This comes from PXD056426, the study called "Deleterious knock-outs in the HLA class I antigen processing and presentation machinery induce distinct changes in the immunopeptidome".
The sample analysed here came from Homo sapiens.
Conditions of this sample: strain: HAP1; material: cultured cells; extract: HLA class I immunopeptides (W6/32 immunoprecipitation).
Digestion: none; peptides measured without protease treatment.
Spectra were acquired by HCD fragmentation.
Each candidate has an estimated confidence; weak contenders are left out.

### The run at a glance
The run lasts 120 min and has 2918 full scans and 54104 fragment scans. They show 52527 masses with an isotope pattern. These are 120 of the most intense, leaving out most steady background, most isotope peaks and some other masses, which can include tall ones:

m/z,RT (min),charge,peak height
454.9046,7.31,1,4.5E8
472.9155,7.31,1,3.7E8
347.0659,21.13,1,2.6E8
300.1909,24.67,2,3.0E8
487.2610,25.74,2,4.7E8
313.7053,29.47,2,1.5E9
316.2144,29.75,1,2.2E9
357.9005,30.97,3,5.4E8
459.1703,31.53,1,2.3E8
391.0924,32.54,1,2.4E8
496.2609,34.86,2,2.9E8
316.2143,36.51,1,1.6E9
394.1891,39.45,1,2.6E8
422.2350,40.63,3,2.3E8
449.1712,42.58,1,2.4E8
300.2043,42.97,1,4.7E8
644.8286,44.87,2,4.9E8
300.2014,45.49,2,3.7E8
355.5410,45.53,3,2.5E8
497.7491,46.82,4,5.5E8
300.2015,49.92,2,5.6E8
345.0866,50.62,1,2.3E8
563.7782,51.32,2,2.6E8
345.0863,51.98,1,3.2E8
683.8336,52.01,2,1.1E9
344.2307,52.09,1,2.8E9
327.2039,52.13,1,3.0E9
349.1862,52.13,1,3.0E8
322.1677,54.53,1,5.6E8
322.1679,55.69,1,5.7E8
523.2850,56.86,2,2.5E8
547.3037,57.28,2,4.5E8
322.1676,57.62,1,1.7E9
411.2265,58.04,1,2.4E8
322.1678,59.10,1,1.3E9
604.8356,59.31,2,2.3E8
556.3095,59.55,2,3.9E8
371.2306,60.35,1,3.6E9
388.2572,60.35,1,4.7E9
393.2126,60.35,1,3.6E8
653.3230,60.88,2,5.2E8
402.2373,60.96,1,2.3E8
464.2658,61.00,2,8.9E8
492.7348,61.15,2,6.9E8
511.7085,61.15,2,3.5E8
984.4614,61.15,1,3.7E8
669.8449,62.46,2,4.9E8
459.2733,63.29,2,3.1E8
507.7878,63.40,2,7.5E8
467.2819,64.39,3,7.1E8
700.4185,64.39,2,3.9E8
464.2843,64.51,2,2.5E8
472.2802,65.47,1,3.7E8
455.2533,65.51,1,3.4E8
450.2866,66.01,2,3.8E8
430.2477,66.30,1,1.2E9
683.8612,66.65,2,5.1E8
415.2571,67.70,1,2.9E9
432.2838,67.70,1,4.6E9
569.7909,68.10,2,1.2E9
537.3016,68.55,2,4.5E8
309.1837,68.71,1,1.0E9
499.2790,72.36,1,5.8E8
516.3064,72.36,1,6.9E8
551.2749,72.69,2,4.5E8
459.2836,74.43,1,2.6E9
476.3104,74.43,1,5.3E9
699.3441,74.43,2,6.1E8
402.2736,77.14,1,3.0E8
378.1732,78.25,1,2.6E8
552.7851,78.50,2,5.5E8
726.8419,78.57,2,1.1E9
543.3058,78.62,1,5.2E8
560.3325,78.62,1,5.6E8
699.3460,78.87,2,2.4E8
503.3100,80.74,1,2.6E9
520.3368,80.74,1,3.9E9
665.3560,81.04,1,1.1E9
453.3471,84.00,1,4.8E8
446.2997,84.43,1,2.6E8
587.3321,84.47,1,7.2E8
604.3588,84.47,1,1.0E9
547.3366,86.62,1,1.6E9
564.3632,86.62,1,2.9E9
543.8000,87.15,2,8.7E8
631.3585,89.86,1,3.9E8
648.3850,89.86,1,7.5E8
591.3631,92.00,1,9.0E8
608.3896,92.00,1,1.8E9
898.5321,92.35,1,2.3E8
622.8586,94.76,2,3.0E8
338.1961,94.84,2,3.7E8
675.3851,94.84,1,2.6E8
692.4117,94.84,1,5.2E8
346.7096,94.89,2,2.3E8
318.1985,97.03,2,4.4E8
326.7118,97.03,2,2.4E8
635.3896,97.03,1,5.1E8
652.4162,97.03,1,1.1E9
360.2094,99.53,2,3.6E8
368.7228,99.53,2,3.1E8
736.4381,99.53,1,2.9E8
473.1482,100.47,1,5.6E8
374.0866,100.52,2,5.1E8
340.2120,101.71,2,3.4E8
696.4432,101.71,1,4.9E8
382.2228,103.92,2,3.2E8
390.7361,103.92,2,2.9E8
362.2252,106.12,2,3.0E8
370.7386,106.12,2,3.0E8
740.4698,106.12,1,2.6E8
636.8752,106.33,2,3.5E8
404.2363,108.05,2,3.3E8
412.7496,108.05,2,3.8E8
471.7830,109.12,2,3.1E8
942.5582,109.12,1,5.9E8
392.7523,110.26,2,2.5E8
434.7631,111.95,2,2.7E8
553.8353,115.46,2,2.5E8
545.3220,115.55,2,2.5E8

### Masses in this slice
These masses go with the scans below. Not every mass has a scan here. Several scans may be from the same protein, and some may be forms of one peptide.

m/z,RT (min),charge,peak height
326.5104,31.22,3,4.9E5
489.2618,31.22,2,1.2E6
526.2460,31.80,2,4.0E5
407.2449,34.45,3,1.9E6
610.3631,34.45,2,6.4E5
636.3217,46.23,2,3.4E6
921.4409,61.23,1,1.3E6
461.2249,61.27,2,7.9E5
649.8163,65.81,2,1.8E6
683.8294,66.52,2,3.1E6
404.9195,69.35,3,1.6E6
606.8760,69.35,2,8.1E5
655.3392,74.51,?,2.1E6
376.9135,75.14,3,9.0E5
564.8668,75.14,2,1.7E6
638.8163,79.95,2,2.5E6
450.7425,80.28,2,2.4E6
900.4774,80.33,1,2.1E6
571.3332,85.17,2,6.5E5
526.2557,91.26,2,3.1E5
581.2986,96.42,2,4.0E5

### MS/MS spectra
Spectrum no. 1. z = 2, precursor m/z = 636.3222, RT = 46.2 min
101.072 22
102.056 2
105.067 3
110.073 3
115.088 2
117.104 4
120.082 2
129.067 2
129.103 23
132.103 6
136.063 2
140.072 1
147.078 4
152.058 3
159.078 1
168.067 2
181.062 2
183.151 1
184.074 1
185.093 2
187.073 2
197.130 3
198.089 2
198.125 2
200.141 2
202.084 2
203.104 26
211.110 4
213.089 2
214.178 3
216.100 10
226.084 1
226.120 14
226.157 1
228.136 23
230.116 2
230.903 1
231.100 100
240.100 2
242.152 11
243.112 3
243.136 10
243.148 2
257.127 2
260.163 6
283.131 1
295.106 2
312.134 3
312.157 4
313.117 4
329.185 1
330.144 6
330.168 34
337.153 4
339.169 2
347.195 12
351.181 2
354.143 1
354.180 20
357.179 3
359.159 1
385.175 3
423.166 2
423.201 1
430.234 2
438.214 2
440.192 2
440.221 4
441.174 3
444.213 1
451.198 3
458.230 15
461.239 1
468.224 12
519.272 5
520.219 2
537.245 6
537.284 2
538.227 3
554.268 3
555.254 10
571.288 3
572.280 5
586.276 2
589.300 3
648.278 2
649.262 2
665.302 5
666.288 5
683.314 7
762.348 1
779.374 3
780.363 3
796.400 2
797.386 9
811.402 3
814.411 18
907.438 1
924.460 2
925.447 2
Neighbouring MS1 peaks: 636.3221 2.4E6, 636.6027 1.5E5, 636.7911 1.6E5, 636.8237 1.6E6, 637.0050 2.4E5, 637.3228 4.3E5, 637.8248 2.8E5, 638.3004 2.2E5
Sequence: TEVQPQQNSQL
Estimated confidence: 99%
Could also be: none
Protein: Striatin (STRN, O43815)
Matched peaks:
mz,ion
101.07,imm(Q)
102.06,imm(E)
132.10,y1
184.07,internal NS-18
198.09,internal SQ-18
198.13,internal QP-28
200.14,internal VQ-28
202.08,internal NS
203.10,a2
213.09,b2-18
216.10,internal SQ
226.12,internal QP
228.14,internal VQ
231.10,b2
242.15,y2-18
243.11,internal QN
243.14,y2-17
257.13,internal QQ
260.16,y2
312.13,internal QNS-18
312.16,b3-18
329.19,y3-18
330.14,internal QNS
330.17,b3
339.17,internal EVQ-18
347.20,y3
354.18,internal QPQ
357.18,internal EVQ
430.23,a4
440.22,b4-18
444.21,y4-17
458.23,b4
461.24,y4
468.22,internal PQQN
555.25,internal PQQNS
571.29,y5-18
589.30,y5
683.31,internal PQQNSQ
796.40,y7-18
797.39,y7-17
811.40,b7
814.41,y7
907.44,b8-18
924.46,y8-18
925.45,b8

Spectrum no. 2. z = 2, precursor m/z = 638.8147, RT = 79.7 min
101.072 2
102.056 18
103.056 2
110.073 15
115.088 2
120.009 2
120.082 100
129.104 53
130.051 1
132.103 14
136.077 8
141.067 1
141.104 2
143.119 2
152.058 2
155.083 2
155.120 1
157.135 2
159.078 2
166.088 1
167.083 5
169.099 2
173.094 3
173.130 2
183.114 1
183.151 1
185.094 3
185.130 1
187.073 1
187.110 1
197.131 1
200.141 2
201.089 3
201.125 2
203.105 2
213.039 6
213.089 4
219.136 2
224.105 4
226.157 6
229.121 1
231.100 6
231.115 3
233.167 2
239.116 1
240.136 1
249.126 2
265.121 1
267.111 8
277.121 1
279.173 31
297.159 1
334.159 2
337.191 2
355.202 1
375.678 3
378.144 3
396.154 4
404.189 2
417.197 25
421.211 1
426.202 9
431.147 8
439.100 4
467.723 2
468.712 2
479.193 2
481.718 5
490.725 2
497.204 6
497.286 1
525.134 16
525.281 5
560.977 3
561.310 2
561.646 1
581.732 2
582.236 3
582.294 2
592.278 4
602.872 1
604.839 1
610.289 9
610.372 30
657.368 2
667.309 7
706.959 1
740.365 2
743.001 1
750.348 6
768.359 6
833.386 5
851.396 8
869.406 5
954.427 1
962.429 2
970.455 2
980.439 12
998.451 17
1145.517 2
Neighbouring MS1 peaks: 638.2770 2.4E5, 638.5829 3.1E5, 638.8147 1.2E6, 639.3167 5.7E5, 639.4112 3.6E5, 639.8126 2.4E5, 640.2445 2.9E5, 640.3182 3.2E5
Sequence: HEETLGTTEFL
Estimated confidence: 99%
Could also be: none
Protein: Zinc finger FYVE domain-containing protein 9 (ZFYVE9, O95405)
Matched peaks:
mz,ion
102.06,imm(E)
110.07,imm(H)
120.08,imm(F)
132.10,y1
141.07,internal GT-18
159.08,internal GT
185.09,internal TT-18
203.11,internal TT
213.09,internal ET-18
231.10,internal ET
239.12,a2
249.13,internal EF-28
267.11,b2
277.12,internal EF
279.17,y2
334.16,b6^2+
375.68,b7-18^2+
378.14,b3-18
396.15,b3
426.20,b8-18^2+
479.19,b4-18
490.73,b9-18^2+
497.20,b4
582.29,a5
592.28,b5-18
610.29,b5
667.31,b6
740.37,a7
750.35,b7-18
768.36,b7
851.40,b8-18
869.41,b8
970.46,a9
980.44,b9-18
998.45,b9
1145.52,b10

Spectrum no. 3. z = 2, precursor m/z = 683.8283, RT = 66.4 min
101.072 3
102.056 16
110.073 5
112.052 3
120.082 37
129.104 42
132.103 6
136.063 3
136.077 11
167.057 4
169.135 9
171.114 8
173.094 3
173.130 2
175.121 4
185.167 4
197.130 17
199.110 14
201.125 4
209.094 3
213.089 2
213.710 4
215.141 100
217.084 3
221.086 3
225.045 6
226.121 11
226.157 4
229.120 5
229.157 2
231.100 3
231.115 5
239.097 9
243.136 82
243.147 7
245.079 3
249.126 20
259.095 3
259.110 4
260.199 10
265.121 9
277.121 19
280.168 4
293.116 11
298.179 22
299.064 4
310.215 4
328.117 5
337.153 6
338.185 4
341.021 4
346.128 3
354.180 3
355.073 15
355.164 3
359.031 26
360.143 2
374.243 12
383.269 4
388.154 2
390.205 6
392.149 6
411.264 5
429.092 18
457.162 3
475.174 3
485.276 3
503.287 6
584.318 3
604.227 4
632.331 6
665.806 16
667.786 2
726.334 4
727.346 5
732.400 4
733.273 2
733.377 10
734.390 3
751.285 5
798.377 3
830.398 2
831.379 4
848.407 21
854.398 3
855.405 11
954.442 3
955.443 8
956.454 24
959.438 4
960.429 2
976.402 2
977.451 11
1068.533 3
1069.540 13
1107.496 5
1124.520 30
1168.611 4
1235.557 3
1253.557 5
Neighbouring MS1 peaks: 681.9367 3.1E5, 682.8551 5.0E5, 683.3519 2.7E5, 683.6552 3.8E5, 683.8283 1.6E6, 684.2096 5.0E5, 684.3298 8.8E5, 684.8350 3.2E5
Sequence: LEFEDTEENKL
Estimated confidence: 99%
Could also be: none
Protein: ADP-ribosylation factor-like protein 2-binding protein (ARL2BP, Q9Y2Y0)
Matched peaks:
mz,ion
102.06,imm(E)
120.08,imm(F)
132.10,y1
215.14,a2
243.14,b2
260.20,y2
328.12,internal EDT-18
346.13,internal EDT
360.14,internal TEE
374.24,y3
390.21,b3
392.15,internal FED
475.17,internal EDTE
485.28,y4-18
503.29,y4
632.33,y5
733.38,y6
734.39,y6 isotope
830.40,y7-18
831.38,y7-17
848.41,y7
959.44,y8-18
960.43,y8-17
977.45,y8
1107.50,y9-17
1124.52,y9
1235.56,b10
1253.56,y10

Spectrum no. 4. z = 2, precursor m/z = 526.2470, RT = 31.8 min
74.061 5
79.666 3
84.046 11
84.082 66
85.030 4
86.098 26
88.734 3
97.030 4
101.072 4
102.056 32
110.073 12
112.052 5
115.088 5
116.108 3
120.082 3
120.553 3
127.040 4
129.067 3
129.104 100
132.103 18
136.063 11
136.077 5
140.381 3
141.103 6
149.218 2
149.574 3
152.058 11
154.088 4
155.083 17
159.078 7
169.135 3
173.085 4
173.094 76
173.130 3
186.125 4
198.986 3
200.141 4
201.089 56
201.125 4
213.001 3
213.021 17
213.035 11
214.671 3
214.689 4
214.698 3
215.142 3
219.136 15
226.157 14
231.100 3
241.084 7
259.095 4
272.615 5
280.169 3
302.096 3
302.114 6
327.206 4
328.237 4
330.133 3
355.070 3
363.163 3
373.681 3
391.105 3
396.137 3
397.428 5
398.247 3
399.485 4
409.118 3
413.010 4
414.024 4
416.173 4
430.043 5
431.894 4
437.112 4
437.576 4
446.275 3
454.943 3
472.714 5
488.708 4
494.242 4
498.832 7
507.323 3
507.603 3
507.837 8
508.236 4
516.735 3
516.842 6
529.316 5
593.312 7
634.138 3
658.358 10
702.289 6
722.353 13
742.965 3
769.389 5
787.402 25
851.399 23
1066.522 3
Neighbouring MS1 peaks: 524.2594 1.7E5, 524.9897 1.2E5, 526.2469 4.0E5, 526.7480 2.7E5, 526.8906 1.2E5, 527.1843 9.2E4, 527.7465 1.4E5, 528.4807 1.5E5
Sequence: AEEEM(ox)RASL
Estimated confidence: 99%
Could also be: none
Protein: GTP-binding protein 2 (GTPBP2, Q9BX10)
Matched peaks:
mz,ion
84.05,imm(E-18)
86.10,imm(L/I)
102.06,imm(E)
132.10,y1
173.09,a2
201.09,b2
201.13,y2-18
219.14,y2
330.13,b3
446.28,y4
494.24,precursor-64^2+
529.32,y5-64
593.31,y5
658.36,y6-64
722.35,y6
787.40,y7-64
851.40,y7

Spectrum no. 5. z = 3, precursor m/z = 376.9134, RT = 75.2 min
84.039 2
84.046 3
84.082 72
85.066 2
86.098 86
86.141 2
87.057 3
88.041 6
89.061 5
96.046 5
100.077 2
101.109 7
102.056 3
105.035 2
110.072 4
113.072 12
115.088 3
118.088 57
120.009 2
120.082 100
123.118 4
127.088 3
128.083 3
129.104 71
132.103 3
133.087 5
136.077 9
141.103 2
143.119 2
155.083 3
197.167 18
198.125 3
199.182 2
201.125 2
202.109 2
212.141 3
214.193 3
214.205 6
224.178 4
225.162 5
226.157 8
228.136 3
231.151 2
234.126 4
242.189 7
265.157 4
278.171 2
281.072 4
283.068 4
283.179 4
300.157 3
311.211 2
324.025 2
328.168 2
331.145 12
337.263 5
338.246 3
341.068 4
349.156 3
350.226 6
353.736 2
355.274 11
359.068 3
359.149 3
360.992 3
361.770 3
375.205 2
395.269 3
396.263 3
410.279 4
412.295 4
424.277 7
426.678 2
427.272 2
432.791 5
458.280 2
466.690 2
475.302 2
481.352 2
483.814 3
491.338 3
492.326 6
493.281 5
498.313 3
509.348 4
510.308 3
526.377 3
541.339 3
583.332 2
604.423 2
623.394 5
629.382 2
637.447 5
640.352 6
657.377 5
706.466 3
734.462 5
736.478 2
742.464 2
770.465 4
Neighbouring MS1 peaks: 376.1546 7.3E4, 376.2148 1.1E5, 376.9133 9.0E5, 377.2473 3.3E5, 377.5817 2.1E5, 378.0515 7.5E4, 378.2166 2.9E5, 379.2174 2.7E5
Sequence: KLLGPKINFV
Estimated confidence: 99%
Could also be: none
Protein: TELO2-interacting protein 1 homolog (TTI1, O43156)
Matched peaks:
mz,ion
84.08,imm(K-17)
86.10,imm(L/I)
87.06,imm(N)
100.08,y1-18
101.11,a1
118.09,y1
120.08,imm(F)
127.09,internal GP-28
155.08,internal GP
214.19,a2
224.18,b2-18
225.16,b2-17
226.16,internal PK
228.14,internal IN
242.19,b2
265.16,y2
283.18,internal GPK
337.26,b3-18
338.25,b3-17
355.27,b3
375.21,internal INF
395.27,b4-17
396.26,internal LGPK
412.30,b4
424.28,b8-17^2+
432.79,b8^2+
481.35,a5
491.34,b5-18
492.33,b5-17
509.35,b5
637.45,b6

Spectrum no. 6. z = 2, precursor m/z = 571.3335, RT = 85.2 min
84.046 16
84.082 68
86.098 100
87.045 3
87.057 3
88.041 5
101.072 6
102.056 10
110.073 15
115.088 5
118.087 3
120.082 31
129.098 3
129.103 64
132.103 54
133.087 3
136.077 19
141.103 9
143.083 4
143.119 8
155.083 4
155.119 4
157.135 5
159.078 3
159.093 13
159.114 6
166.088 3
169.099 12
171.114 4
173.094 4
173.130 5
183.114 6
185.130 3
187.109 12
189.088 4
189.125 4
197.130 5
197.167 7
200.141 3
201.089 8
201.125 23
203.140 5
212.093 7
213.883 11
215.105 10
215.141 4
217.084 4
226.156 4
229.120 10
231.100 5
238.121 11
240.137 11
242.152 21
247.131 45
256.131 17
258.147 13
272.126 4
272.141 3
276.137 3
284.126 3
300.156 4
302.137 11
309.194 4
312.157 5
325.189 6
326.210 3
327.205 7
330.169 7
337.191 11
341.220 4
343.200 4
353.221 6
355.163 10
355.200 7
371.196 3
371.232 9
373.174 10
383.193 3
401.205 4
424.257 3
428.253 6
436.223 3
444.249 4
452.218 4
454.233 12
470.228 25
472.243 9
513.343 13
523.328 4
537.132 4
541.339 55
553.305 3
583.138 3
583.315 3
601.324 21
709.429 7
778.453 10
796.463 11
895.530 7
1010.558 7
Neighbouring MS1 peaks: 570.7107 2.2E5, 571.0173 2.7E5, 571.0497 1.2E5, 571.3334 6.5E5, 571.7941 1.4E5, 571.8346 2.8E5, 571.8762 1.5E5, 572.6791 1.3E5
Sequence: KELGIPASVDL
Estimated confidence: 99%
Could also be: none
Protein: Striatin (STRN, O43815)
Matched peaks:
mz,ion
84.05,imm(E-18)
84.08,imm(K-17)
86.10,imm(L/I)
88.04,imm(D)
102.06,imm(E)
132.10,y1
229.12,y2-18
238.12,internal PAS-18
240.14,b2-18
247.13,y2
256.13,internal PAS
258.15,b2
284.13,internal SVD-18
300.16,internal ELG
302.14,internal SVD
353.22,b3-18
355.20,internal PASV
371.23,b3
373.17,internal ASVD
428.25,b4
470.23,internal PASVD
513.34,a5
523.33,b5-18
541.34,b5
583.32,y6-18
601.32,y6
709.43,b7
778.45,b8-18
796.46,b8
895.53,b9
1010.56,b10

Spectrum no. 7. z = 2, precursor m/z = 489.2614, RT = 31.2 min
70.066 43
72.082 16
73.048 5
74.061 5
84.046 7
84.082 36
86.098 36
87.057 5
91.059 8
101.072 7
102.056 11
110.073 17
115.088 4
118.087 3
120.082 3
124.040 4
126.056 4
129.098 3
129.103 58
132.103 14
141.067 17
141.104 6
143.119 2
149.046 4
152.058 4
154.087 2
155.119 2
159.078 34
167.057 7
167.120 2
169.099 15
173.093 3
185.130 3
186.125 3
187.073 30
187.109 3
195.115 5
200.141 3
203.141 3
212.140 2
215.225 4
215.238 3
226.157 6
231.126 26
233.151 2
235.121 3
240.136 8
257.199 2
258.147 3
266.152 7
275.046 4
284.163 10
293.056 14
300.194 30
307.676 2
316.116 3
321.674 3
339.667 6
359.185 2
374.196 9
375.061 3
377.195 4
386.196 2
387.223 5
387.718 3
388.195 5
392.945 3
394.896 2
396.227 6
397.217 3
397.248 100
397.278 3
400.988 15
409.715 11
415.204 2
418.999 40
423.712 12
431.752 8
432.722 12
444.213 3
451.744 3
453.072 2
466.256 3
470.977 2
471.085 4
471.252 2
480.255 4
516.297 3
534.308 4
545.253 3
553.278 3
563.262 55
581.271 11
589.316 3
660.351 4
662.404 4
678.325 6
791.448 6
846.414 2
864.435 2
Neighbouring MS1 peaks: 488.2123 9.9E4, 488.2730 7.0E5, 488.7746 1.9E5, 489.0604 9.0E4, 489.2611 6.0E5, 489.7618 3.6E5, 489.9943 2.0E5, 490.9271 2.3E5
Sequence: GEEKHPPAL
Estimated confidence: 99%
Could also be: none
Protein: Protein capicua homolog (CIC, Q96RK0)
Matched peaks:
mz,ion
70.07,imm(P)
84.05,imm(E-18)
84.08,imm(K-17)
86.10,imm(L/I)
102.06,imm(E)
110.07,imm(H)
132.10,y1
141.10,internal PA-28
159.08,a2
167.12,internal PP-28
169.10,internal PA
185.13,y2-18
187.07,b2
195.12,internal PP
203.14,y2
235.12,internal HP
240.14,internal EK-18
258.15,internal EK
266.15,internal PPA
300.19,y3
316.12,b3
339.67,b6^2+
387.22,y7-18^2+
387.72,y7-17^2+
388.20,b7^2+
396.23,y7^2+
397.25,y4
423.71,b8^2+
444.21,b4
451.74,y8-18^2+
480.26,precursor-18^2+
534.31,y5
553.28,a5
563.26,b5-18
581.27,b5
662.40,y6
678.33,b6
791.45,y7
846.41,b8

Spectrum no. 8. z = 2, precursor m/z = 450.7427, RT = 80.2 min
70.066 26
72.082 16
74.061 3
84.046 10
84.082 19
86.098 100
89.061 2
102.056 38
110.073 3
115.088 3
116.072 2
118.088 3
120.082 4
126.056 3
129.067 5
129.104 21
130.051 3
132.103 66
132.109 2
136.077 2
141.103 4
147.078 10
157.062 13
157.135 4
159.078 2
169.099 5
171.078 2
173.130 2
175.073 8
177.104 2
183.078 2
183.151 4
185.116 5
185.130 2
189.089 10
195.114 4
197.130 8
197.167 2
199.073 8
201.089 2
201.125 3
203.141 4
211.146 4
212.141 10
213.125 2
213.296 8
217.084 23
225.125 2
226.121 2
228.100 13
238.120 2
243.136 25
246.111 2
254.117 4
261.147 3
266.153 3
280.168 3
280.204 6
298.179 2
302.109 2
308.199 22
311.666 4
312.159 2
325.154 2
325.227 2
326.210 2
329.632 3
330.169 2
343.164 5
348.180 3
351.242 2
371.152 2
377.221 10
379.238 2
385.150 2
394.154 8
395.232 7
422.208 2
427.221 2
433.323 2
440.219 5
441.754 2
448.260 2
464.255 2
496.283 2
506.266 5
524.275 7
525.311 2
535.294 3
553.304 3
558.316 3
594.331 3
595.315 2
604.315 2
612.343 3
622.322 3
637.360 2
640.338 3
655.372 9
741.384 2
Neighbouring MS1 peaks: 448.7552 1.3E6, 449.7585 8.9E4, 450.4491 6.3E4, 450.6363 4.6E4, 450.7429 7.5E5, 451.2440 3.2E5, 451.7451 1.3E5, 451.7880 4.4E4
Sequence: SSAPPLSEL
Estimated confidence: 99%
Could also be: none
Protein: Phosphoinositide 3-kinase regulatory subunit 4 (PIK3R4, Q99570)
Matched peaks:
mz,ion
70.07,imm(P)
84.05,imm(E-18)
86.10,imm(L/I)
102.06,imm(E)
132.10,y1
141.10,internal AP-28
147.08,a2
157.06,b2-18
159.08,internal SA
169.10,internal AP
173.13,internal LS-28
175.07,b2
183.15,internal PL-28
189.09,internal SE-28
195.11,internal PP
199.07,internal SE-18
201.13,internal LS
211.15,internal PL
217.08,internal SE
228.10,b3-18
243.14,y2-18
246.11,b3
261.15,y2
266.15,internal APP
280.17,internal PLS-18
298.18,internal PLS
308.20,internal PPL
325.15,b4-18
330.17,y3-18
343.16,b4
348.18,y3
379.24,internal APPL
395.23,internal PPLS
422.21,b5-18
427.22,internal PLSE
440.22,b5
524.28,internal PPLSE
525.31,a6
535.29,b6-18
553.30,b6
558.32,y5
612.34,a7
622.32,b7-18
637.36,y6-18
640.34,b7
655.37,y6

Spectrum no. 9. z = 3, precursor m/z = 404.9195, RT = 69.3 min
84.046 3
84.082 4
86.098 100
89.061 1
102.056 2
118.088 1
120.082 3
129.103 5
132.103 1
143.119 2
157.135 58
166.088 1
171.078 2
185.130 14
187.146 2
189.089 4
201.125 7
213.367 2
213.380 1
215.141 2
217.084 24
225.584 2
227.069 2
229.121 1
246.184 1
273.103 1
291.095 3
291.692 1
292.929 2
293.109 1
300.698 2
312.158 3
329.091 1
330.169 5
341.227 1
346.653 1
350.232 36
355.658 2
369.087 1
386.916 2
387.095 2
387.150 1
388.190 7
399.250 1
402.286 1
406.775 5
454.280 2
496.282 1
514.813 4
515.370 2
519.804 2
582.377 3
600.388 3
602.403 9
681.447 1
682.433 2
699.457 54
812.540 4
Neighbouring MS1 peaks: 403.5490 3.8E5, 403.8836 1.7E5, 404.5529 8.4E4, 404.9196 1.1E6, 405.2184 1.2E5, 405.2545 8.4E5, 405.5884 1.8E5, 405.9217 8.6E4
Sequence: ALTDIPSLRKV
Estimated confidence: 99%
Could also be: none
Protein: Cytochrome b5 reductase 4 (CYB5R4, Q7L1T6)
Matched peaks:
mz,ion
84.08,imm(K-17)
86.10,imm(L/I)
118.09,y1
157.14,a2
185.13,b2
187.15,internal LT-28
189.09,internal TD-28
201.13,internal SL
215.14,internal LT
217.08,internal TD
229.12,internal DI
246.18,y2
312.16,internal LTD-18
330.17,internal LTD
341.23,y6-18^2+
350.23,y6^2+
402.29,y3
406.78,y7^2+
454.28,internal PSLR
496.28,b5-18
514.81,y9^2+
515.37,y4
582.38,internal PSLRK
602.40,y5
681.45,y6-18
682.43,y6-17
699.46,y6
812.54,y7

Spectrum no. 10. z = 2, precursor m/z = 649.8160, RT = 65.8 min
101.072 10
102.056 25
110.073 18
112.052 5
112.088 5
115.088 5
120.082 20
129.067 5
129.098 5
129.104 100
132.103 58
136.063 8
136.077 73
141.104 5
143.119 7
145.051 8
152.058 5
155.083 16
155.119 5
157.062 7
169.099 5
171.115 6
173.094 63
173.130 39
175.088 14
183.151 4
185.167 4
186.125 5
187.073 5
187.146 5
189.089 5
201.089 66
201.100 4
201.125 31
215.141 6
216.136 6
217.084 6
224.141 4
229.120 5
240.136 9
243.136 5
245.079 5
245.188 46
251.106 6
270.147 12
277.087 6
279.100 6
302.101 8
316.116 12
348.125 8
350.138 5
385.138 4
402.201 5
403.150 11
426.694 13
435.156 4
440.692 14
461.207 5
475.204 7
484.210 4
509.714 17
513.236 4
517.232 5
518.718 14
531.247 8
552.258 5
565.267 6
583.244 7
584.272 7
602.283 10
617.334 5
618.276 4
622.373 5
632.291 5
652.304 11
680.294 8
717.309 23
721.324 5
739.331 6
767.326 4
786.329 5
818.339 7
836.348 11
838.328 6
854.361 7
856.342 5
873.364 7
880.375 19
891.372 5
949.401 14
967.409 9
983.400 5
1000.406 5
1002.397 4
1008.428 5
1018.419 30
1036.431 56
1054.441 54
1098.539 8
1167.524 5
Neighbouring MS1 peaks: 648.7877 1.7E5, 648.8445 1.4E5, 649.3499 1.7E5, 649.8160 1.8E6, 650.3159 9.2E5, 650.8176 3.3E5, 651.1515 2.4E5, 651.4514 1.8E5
Sequence: AEDSKADYSSIL
Estimated confidence: 99%
Could also be: none
Protein: Formin-binding protein 1 (FNBP1, Q96RU3)
Matched peaks:
mz,ion
102.06,imm(E)
132.10,y1
136.08,imm(Y)
173.09,a2
173.13,internal SI-28
187.07,internal AD
201.09,b2
201.13,internal SI
216.14,internal SK
217.08,internal ED-28
245.08,internal ED
245.19,y2
251.11,internal YS
279.10,internal DY
316.12,b3
350.14,internal ADY
385.14,b4-18
402.20,internal DSKA
403.15,b4
440.69,b8^2+
475.20,b9-18^2+
484.21,b9^2+
513.24,b5-18
518.72,b10-18^2+
531.25,b5
584.27,b11^2+
602.28,b6
717.31,b7
880.38,b8
949.40,b9-18
967.41,b9
1036.43,b10-18
1054.44,b10
1098.54,y10
1167.52,b11

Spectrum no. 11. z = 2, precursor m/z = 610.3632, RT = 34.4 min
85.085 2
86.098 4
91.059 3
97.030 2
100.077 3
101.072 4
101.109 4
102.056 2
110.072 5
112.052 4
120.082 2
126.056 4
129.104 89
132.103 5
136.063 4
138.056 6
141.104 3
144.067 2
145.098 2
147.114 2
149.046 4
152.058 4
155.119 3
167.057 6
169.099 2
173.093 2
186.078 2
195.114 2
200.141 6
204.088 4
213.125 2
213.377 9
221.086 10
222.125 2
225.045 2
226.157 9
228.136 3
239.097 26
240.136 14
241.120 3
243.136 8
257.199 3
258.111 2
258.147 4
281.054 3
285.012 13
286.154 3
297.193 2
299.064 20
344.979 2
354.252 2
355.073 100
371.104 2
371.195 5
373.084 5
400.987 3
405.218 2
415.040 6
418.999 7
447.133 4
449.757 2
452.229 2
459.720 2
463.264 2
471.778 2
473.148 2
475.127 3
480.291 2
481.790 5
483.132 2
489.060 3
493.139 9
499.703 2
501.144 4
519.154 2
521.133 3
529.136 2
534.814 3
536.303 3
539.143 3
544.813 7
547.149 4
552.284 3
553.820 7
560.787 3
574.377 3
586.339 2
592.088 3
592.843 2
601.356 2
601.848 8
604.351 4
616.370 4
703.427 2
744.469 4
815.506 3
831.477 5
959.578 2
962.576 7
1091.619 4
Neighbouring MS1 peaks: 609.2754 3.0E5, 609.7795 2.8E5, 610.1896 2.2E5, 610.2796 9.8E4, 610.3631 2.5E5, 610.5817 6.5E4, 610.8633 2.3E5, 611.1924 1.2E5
Sequence: KEFAKKVQEL
Estimated confidence: 99%
Could also be: none
Protein: Exocyst complex component 5 (EXOC5, O00471)
Matched peaks:
mz,ion
86.10,imm(L/I)
101.07,imm(Q)
101.11,a1
102.06,imm(E)
120.08,imm(F)
132.10,y1
240.14,b2-18
241.12,b2-17
243.14,y2-18
258.15,b2
371.20,y3-18
405.22,b3
471.78,b8-17^2+
480.29,b8^2+
481.79,y8^2+
536.30,b9-17^2+
544.81,b9^2+
586.34,b5-18
601.36,precursor-18^2+
601.85,precursor-17^2+
604.35,b5
616.37,y5
744.47,y6
815.51,y7
959.58,b8
962.58,y8
1091.62,y9

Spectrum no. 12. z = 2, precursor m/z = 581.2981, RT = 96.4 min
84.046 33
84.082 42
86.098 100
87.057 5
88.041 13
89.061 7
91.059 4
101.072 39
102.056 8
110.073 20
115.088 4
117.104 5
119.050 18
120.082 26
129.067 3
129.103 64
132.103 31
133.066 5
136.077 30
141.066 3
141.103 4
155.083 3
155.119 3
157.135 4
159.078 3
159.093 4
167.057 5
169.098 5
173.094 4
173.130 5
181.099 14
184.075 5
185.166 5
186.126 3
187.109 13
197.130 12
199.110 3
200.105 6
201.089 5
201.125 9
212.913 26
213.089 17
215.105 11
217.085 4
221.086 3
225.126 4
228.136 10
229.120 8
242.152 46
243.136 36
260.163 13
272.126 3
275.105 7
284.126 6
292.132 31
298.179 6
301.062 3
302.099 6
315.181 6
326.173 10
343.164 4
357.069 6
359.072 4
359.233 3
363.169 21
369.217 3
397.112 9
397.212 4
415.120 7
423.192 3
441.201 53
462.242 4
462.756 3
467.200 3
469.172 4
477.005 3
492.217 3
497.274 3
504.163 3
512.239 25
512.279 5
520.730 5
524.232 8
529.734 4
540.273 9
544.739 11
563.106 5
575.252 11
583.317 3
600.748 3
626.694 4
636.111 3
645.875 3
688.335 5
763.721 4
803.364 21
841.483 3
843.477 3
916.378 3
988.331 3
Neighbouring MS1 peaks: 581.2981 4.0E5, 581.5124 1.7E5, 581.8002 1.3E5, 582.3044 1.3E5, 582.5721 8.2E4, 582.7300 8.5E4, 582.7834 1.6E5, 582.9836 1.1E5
Sequence: YQAPDIDVQL
Estimated confidence: 95%
Could also be: none
Protein: Ribosome biogenesis protein NOP53 (NOP53, Q9NZM5)
Matched peaks:
mz,ion
84.05,imm(Q-17)
86.10,imm(L/I)
88.04,imm(D)
101.07,imm(Q)
132.10,y1
136.08,imm(Y)
242.15,y2-18
243.14,y2-17
260.16,y2
275.11,b2-17
284.13,internal APD
292.13,b2
326.17,internal PDI
343.16,internal DVQ
359.23,y3
363.17,b3
397.21,internal APDI
441.20,internal PDID
540.27,internal PDIDV
575.25,b5
688.34,b6
803.36,b7

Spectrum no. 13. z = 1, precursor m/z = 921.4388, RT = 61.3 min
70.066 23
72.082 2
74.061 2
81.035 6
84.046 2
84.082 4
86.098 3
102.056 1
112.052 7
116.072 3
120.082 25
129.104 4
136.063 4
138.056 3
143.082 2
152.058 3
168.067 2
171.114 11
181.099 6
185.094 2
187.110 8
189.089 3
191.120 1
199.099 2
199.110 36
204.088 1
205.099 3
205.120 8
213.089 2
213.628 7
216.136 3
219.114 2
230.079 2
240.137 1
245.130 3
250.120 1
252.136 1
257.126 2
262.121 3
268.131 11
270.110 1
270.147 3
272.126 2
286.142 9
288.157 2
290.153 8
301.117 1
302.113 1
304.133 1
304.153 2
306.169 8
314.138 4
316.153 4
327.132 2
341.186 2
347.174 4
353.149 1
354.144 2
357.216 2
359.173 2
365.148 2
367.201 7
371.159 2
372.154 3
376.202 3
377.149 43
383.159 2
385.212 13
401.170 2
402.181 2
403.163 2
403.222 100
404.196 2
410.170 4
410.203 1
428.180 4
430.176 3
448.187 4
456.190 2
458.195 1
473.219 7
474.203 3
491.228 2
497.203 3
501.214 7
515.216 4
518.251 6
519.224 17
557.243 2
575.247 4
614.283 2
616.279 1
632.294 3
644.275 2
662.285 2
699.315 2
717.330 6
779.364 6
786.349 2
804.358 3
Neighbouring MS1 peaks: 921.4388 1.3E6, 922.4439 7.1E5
Sequence: AAFGGDPTSV
Estimated confidence: 99%
Could also be: none
Protein: Acetylcholinesterase (ACHE, P22303)
Matched peaks:
mz,ion
70.07,imm(P)
72.08,imm(V)
74.06,imm(T)
120.08,imm(F)
143.08,b2
171.11,internal PT-28
181.10,internal PT-18
185.09,internal DP-28
187.11,y2-18
189.09,internal TS
191.12,internal AF-28
199.11,internal PT
205.10,internal FG
205.12,y2
213.09,internal DP
219.11,internal AF
230.08,internal GGD
262.12,internal FGG
268.13,internal PTS-18
270.11,internal GDP
286.14,internal PTS
288.16,y3-18
290.15,b3
306.17,y3
314.14,internal DPT
327.13,internal GGDP
347.17,b4
371.16,internal GDPT
376.20,a5
377.15,internal FGGD
385.21,y4-18
401.17,internal DPTS
403.22,y4
404.20,b5
491.23,a6
501.21,b6-18
518.25,y5
519.22,b6
614.28,y7-18
616.28,b7
632.29,y7
699.32,b8-18
717.33,b8
779.36,y8
786.35,b9-18
804.36,b9

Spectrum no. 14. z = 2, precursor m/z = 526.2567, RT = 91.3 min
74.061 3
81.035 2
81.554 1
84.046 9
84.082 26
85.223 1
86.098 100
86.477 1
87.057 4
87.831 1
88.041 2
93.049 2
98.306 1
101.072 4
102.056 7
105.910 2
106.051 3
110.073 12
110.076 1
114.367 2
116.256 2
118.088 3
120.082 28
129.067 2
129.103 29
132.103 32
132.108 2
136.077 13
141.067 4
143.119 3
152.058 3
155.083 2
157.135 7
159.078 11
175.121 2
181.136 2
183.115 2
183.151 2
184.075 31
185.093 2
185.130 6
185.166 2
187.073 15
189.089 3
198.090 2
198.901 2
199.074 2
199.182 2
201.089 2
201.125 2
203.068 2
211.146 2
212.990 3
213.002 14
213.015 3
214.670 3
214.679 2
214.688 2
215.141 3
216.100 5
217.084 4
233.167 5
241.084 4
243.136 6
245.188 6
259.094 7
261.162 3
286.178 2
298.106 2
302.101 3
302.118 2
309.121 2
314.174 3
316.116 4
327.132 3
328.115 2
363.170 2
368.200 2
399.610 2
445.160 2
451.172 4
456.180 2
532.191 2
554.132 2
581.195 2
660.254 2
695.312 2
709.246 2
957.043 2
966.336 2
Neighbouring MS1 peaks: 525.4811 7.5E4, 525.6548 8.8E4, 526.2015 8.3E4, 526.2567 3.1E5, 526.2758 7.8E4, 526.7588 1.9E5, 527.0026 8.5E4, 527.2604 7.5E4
Sequence: GEEESQFLL
Estimated confidence: 99%
Could also be: none
Protein: Ubiquitin carboxyl-terminal hydrolase 34 (USP34, Q70CQ2)
Matched peaks:
mz,ion
84.05,imm(E-18)
86.10,imm(L/I)
101.07,imm(Q)
102.06,imm(E)
120.08,imm(F)
132.10,y1
159.08,a2
187.07,b2
245.19,y2
298.11,b3-18
316.12,b3
363.17,internal SQF
445.16,b4
532.19,b5
660.25,b6

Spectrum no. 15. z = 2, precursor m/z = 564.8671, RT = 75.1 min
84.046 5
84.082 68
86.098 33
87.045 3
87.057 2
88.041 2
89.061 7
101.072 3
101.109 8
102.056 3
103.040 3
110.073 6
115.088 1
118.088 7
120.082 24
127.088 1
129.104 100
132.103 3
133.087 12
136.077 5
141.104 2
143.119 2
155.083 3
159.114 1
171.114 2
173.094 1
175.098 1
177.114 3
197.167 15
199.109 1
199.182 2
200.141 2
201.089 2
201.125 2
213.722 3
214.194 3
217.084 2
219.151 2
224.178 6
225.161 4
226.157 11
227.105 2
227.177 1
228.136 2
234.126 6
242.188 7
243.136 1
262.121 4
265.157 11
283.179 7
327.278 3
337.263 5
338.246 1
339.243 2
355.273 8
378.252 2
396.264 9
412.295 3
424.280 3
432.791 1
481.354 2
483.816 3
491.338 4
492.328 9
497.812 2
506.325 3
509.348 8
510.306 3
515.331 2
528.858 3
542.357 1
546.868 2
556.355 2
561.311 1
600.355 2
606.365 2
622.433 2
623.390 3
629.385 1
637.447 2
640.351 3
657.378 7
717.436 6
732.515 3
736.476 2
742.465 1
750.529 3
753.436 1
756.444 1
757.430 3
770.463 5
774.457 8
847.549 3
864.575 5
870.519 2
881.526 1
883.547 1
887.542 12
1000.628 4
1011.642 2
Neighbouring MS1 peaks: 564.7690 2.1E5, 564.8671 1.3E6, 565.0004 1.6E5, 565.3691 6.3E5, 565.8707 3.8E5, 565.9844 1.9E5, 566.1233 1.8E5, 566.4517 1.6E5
Same neutral mass as scan 5, in a different charge state and at about the same time. The peaks in common include that scan's b2, b3, b4, b5, b6, b8^2+, y1 and y2.
Sequence: KLLGPKINFV
Estimated confidence: 99%
Could also be: none
Protein: TELO2-interacting protein 1 homolog (TTI1, O43156)
Matched peaks:
mz,ion
84.08,imm(K-17)
86.10,imm(L/I)
87.06,imm(N)
101.11,a1
118.09,y1
120.08,imm(F)
214.19,a2
224.18,b2-18
225.16,b2-17
242.19,b2
265.16,y2
283.18,internal GPK
327.28,a3
337.26,b3-18
338.25,b3-17
339.24,internal PKI
355.27,b3
396.26,internal LGPK
412.30,b4
424.28,b8-17^2+
432.79,b8^2+
481.35,a5
491.34,b5-18
497.81,b9-17^2+
506.33,b9^2+
509.35,b5
556.36,precursor-17^2+
600.36,internal PKINF
637.45,b6
717.44,y6
732.52,b7-18
750.53,b7
757.43,y7-17
774.46,y7
847.55,b8-17
864.58,b8
870.52,y8-17
887.54,y8
1000.63,y9
1011.64,b9

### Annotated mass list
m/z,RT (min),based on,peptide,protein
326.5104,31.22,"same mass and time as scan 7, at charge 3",GEEKHPPAL,CIC
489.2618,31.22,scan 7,GEEKHPPAL,CIC
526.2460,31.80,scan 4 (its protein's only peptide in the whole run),AEEEM(ox)RASL,GTPBP2 (rests on one peptide)
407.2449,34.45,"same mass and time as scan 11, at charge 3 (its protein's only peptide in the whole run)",KEFAKKVQEL,EXOC5 (rests on one peptide)
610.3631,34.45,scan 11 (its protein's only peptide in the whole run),KEFAKKVQEL,EXOC5 (rests on one peptide)
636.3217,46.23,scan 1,TEVQPQQNSQL,STRN
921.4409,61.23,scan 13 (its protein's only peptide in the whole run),AAFGGDPTSV,ACHE (rests on one peptide)
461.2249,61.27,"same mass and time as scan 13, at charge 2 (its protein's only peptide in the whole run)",AAFGGDPTSV,ACHE (rests on one peptide)
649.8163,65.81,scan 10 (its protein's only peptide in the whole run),AEDSKADYSSIL,FNBP1 (rests on one peptide)
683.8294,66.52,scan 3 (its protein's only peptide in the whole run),LEFEDTEENKL,ARL2BP (rests on one peptide)
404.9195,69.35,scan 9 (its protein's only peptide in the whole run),ALTDIPSLRKV,CYB5R4 (rests on one peptide)
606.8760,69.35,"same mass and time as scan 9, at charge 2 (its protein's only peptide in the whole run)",ALTDIPSLRKV,CYB5R4 (rests on one peptide)
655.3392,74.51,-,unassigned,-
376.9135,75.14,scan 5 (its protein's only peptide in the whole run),KLLGPKINFV,TTI1 (rests on one peptide)
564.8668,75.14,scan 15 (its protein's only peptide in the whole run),KLLGPKINFV,TTI1 (rests on one peptide)
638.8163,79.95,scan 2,HEETLGTTEFL,ZFYVE9
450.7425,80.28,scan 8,SSAPPLSEL,PIK3R4
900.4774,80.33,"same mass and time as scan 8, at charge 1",SSAPPLSEL,PIK3R4
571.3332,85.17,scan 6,KELGIPASVDL,STRN
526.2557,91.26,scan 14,GEEESQFLL,USP34
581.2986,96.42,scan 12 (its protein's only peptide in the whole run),YQAPDIDVQL,NOP53 (rests on one peptide)

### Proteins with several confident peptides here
- Scans 1 and 6: 2 peptides of Striatin (STRN, O43815). These scans cover residues 143-153 and 612-622 of its 780 residues.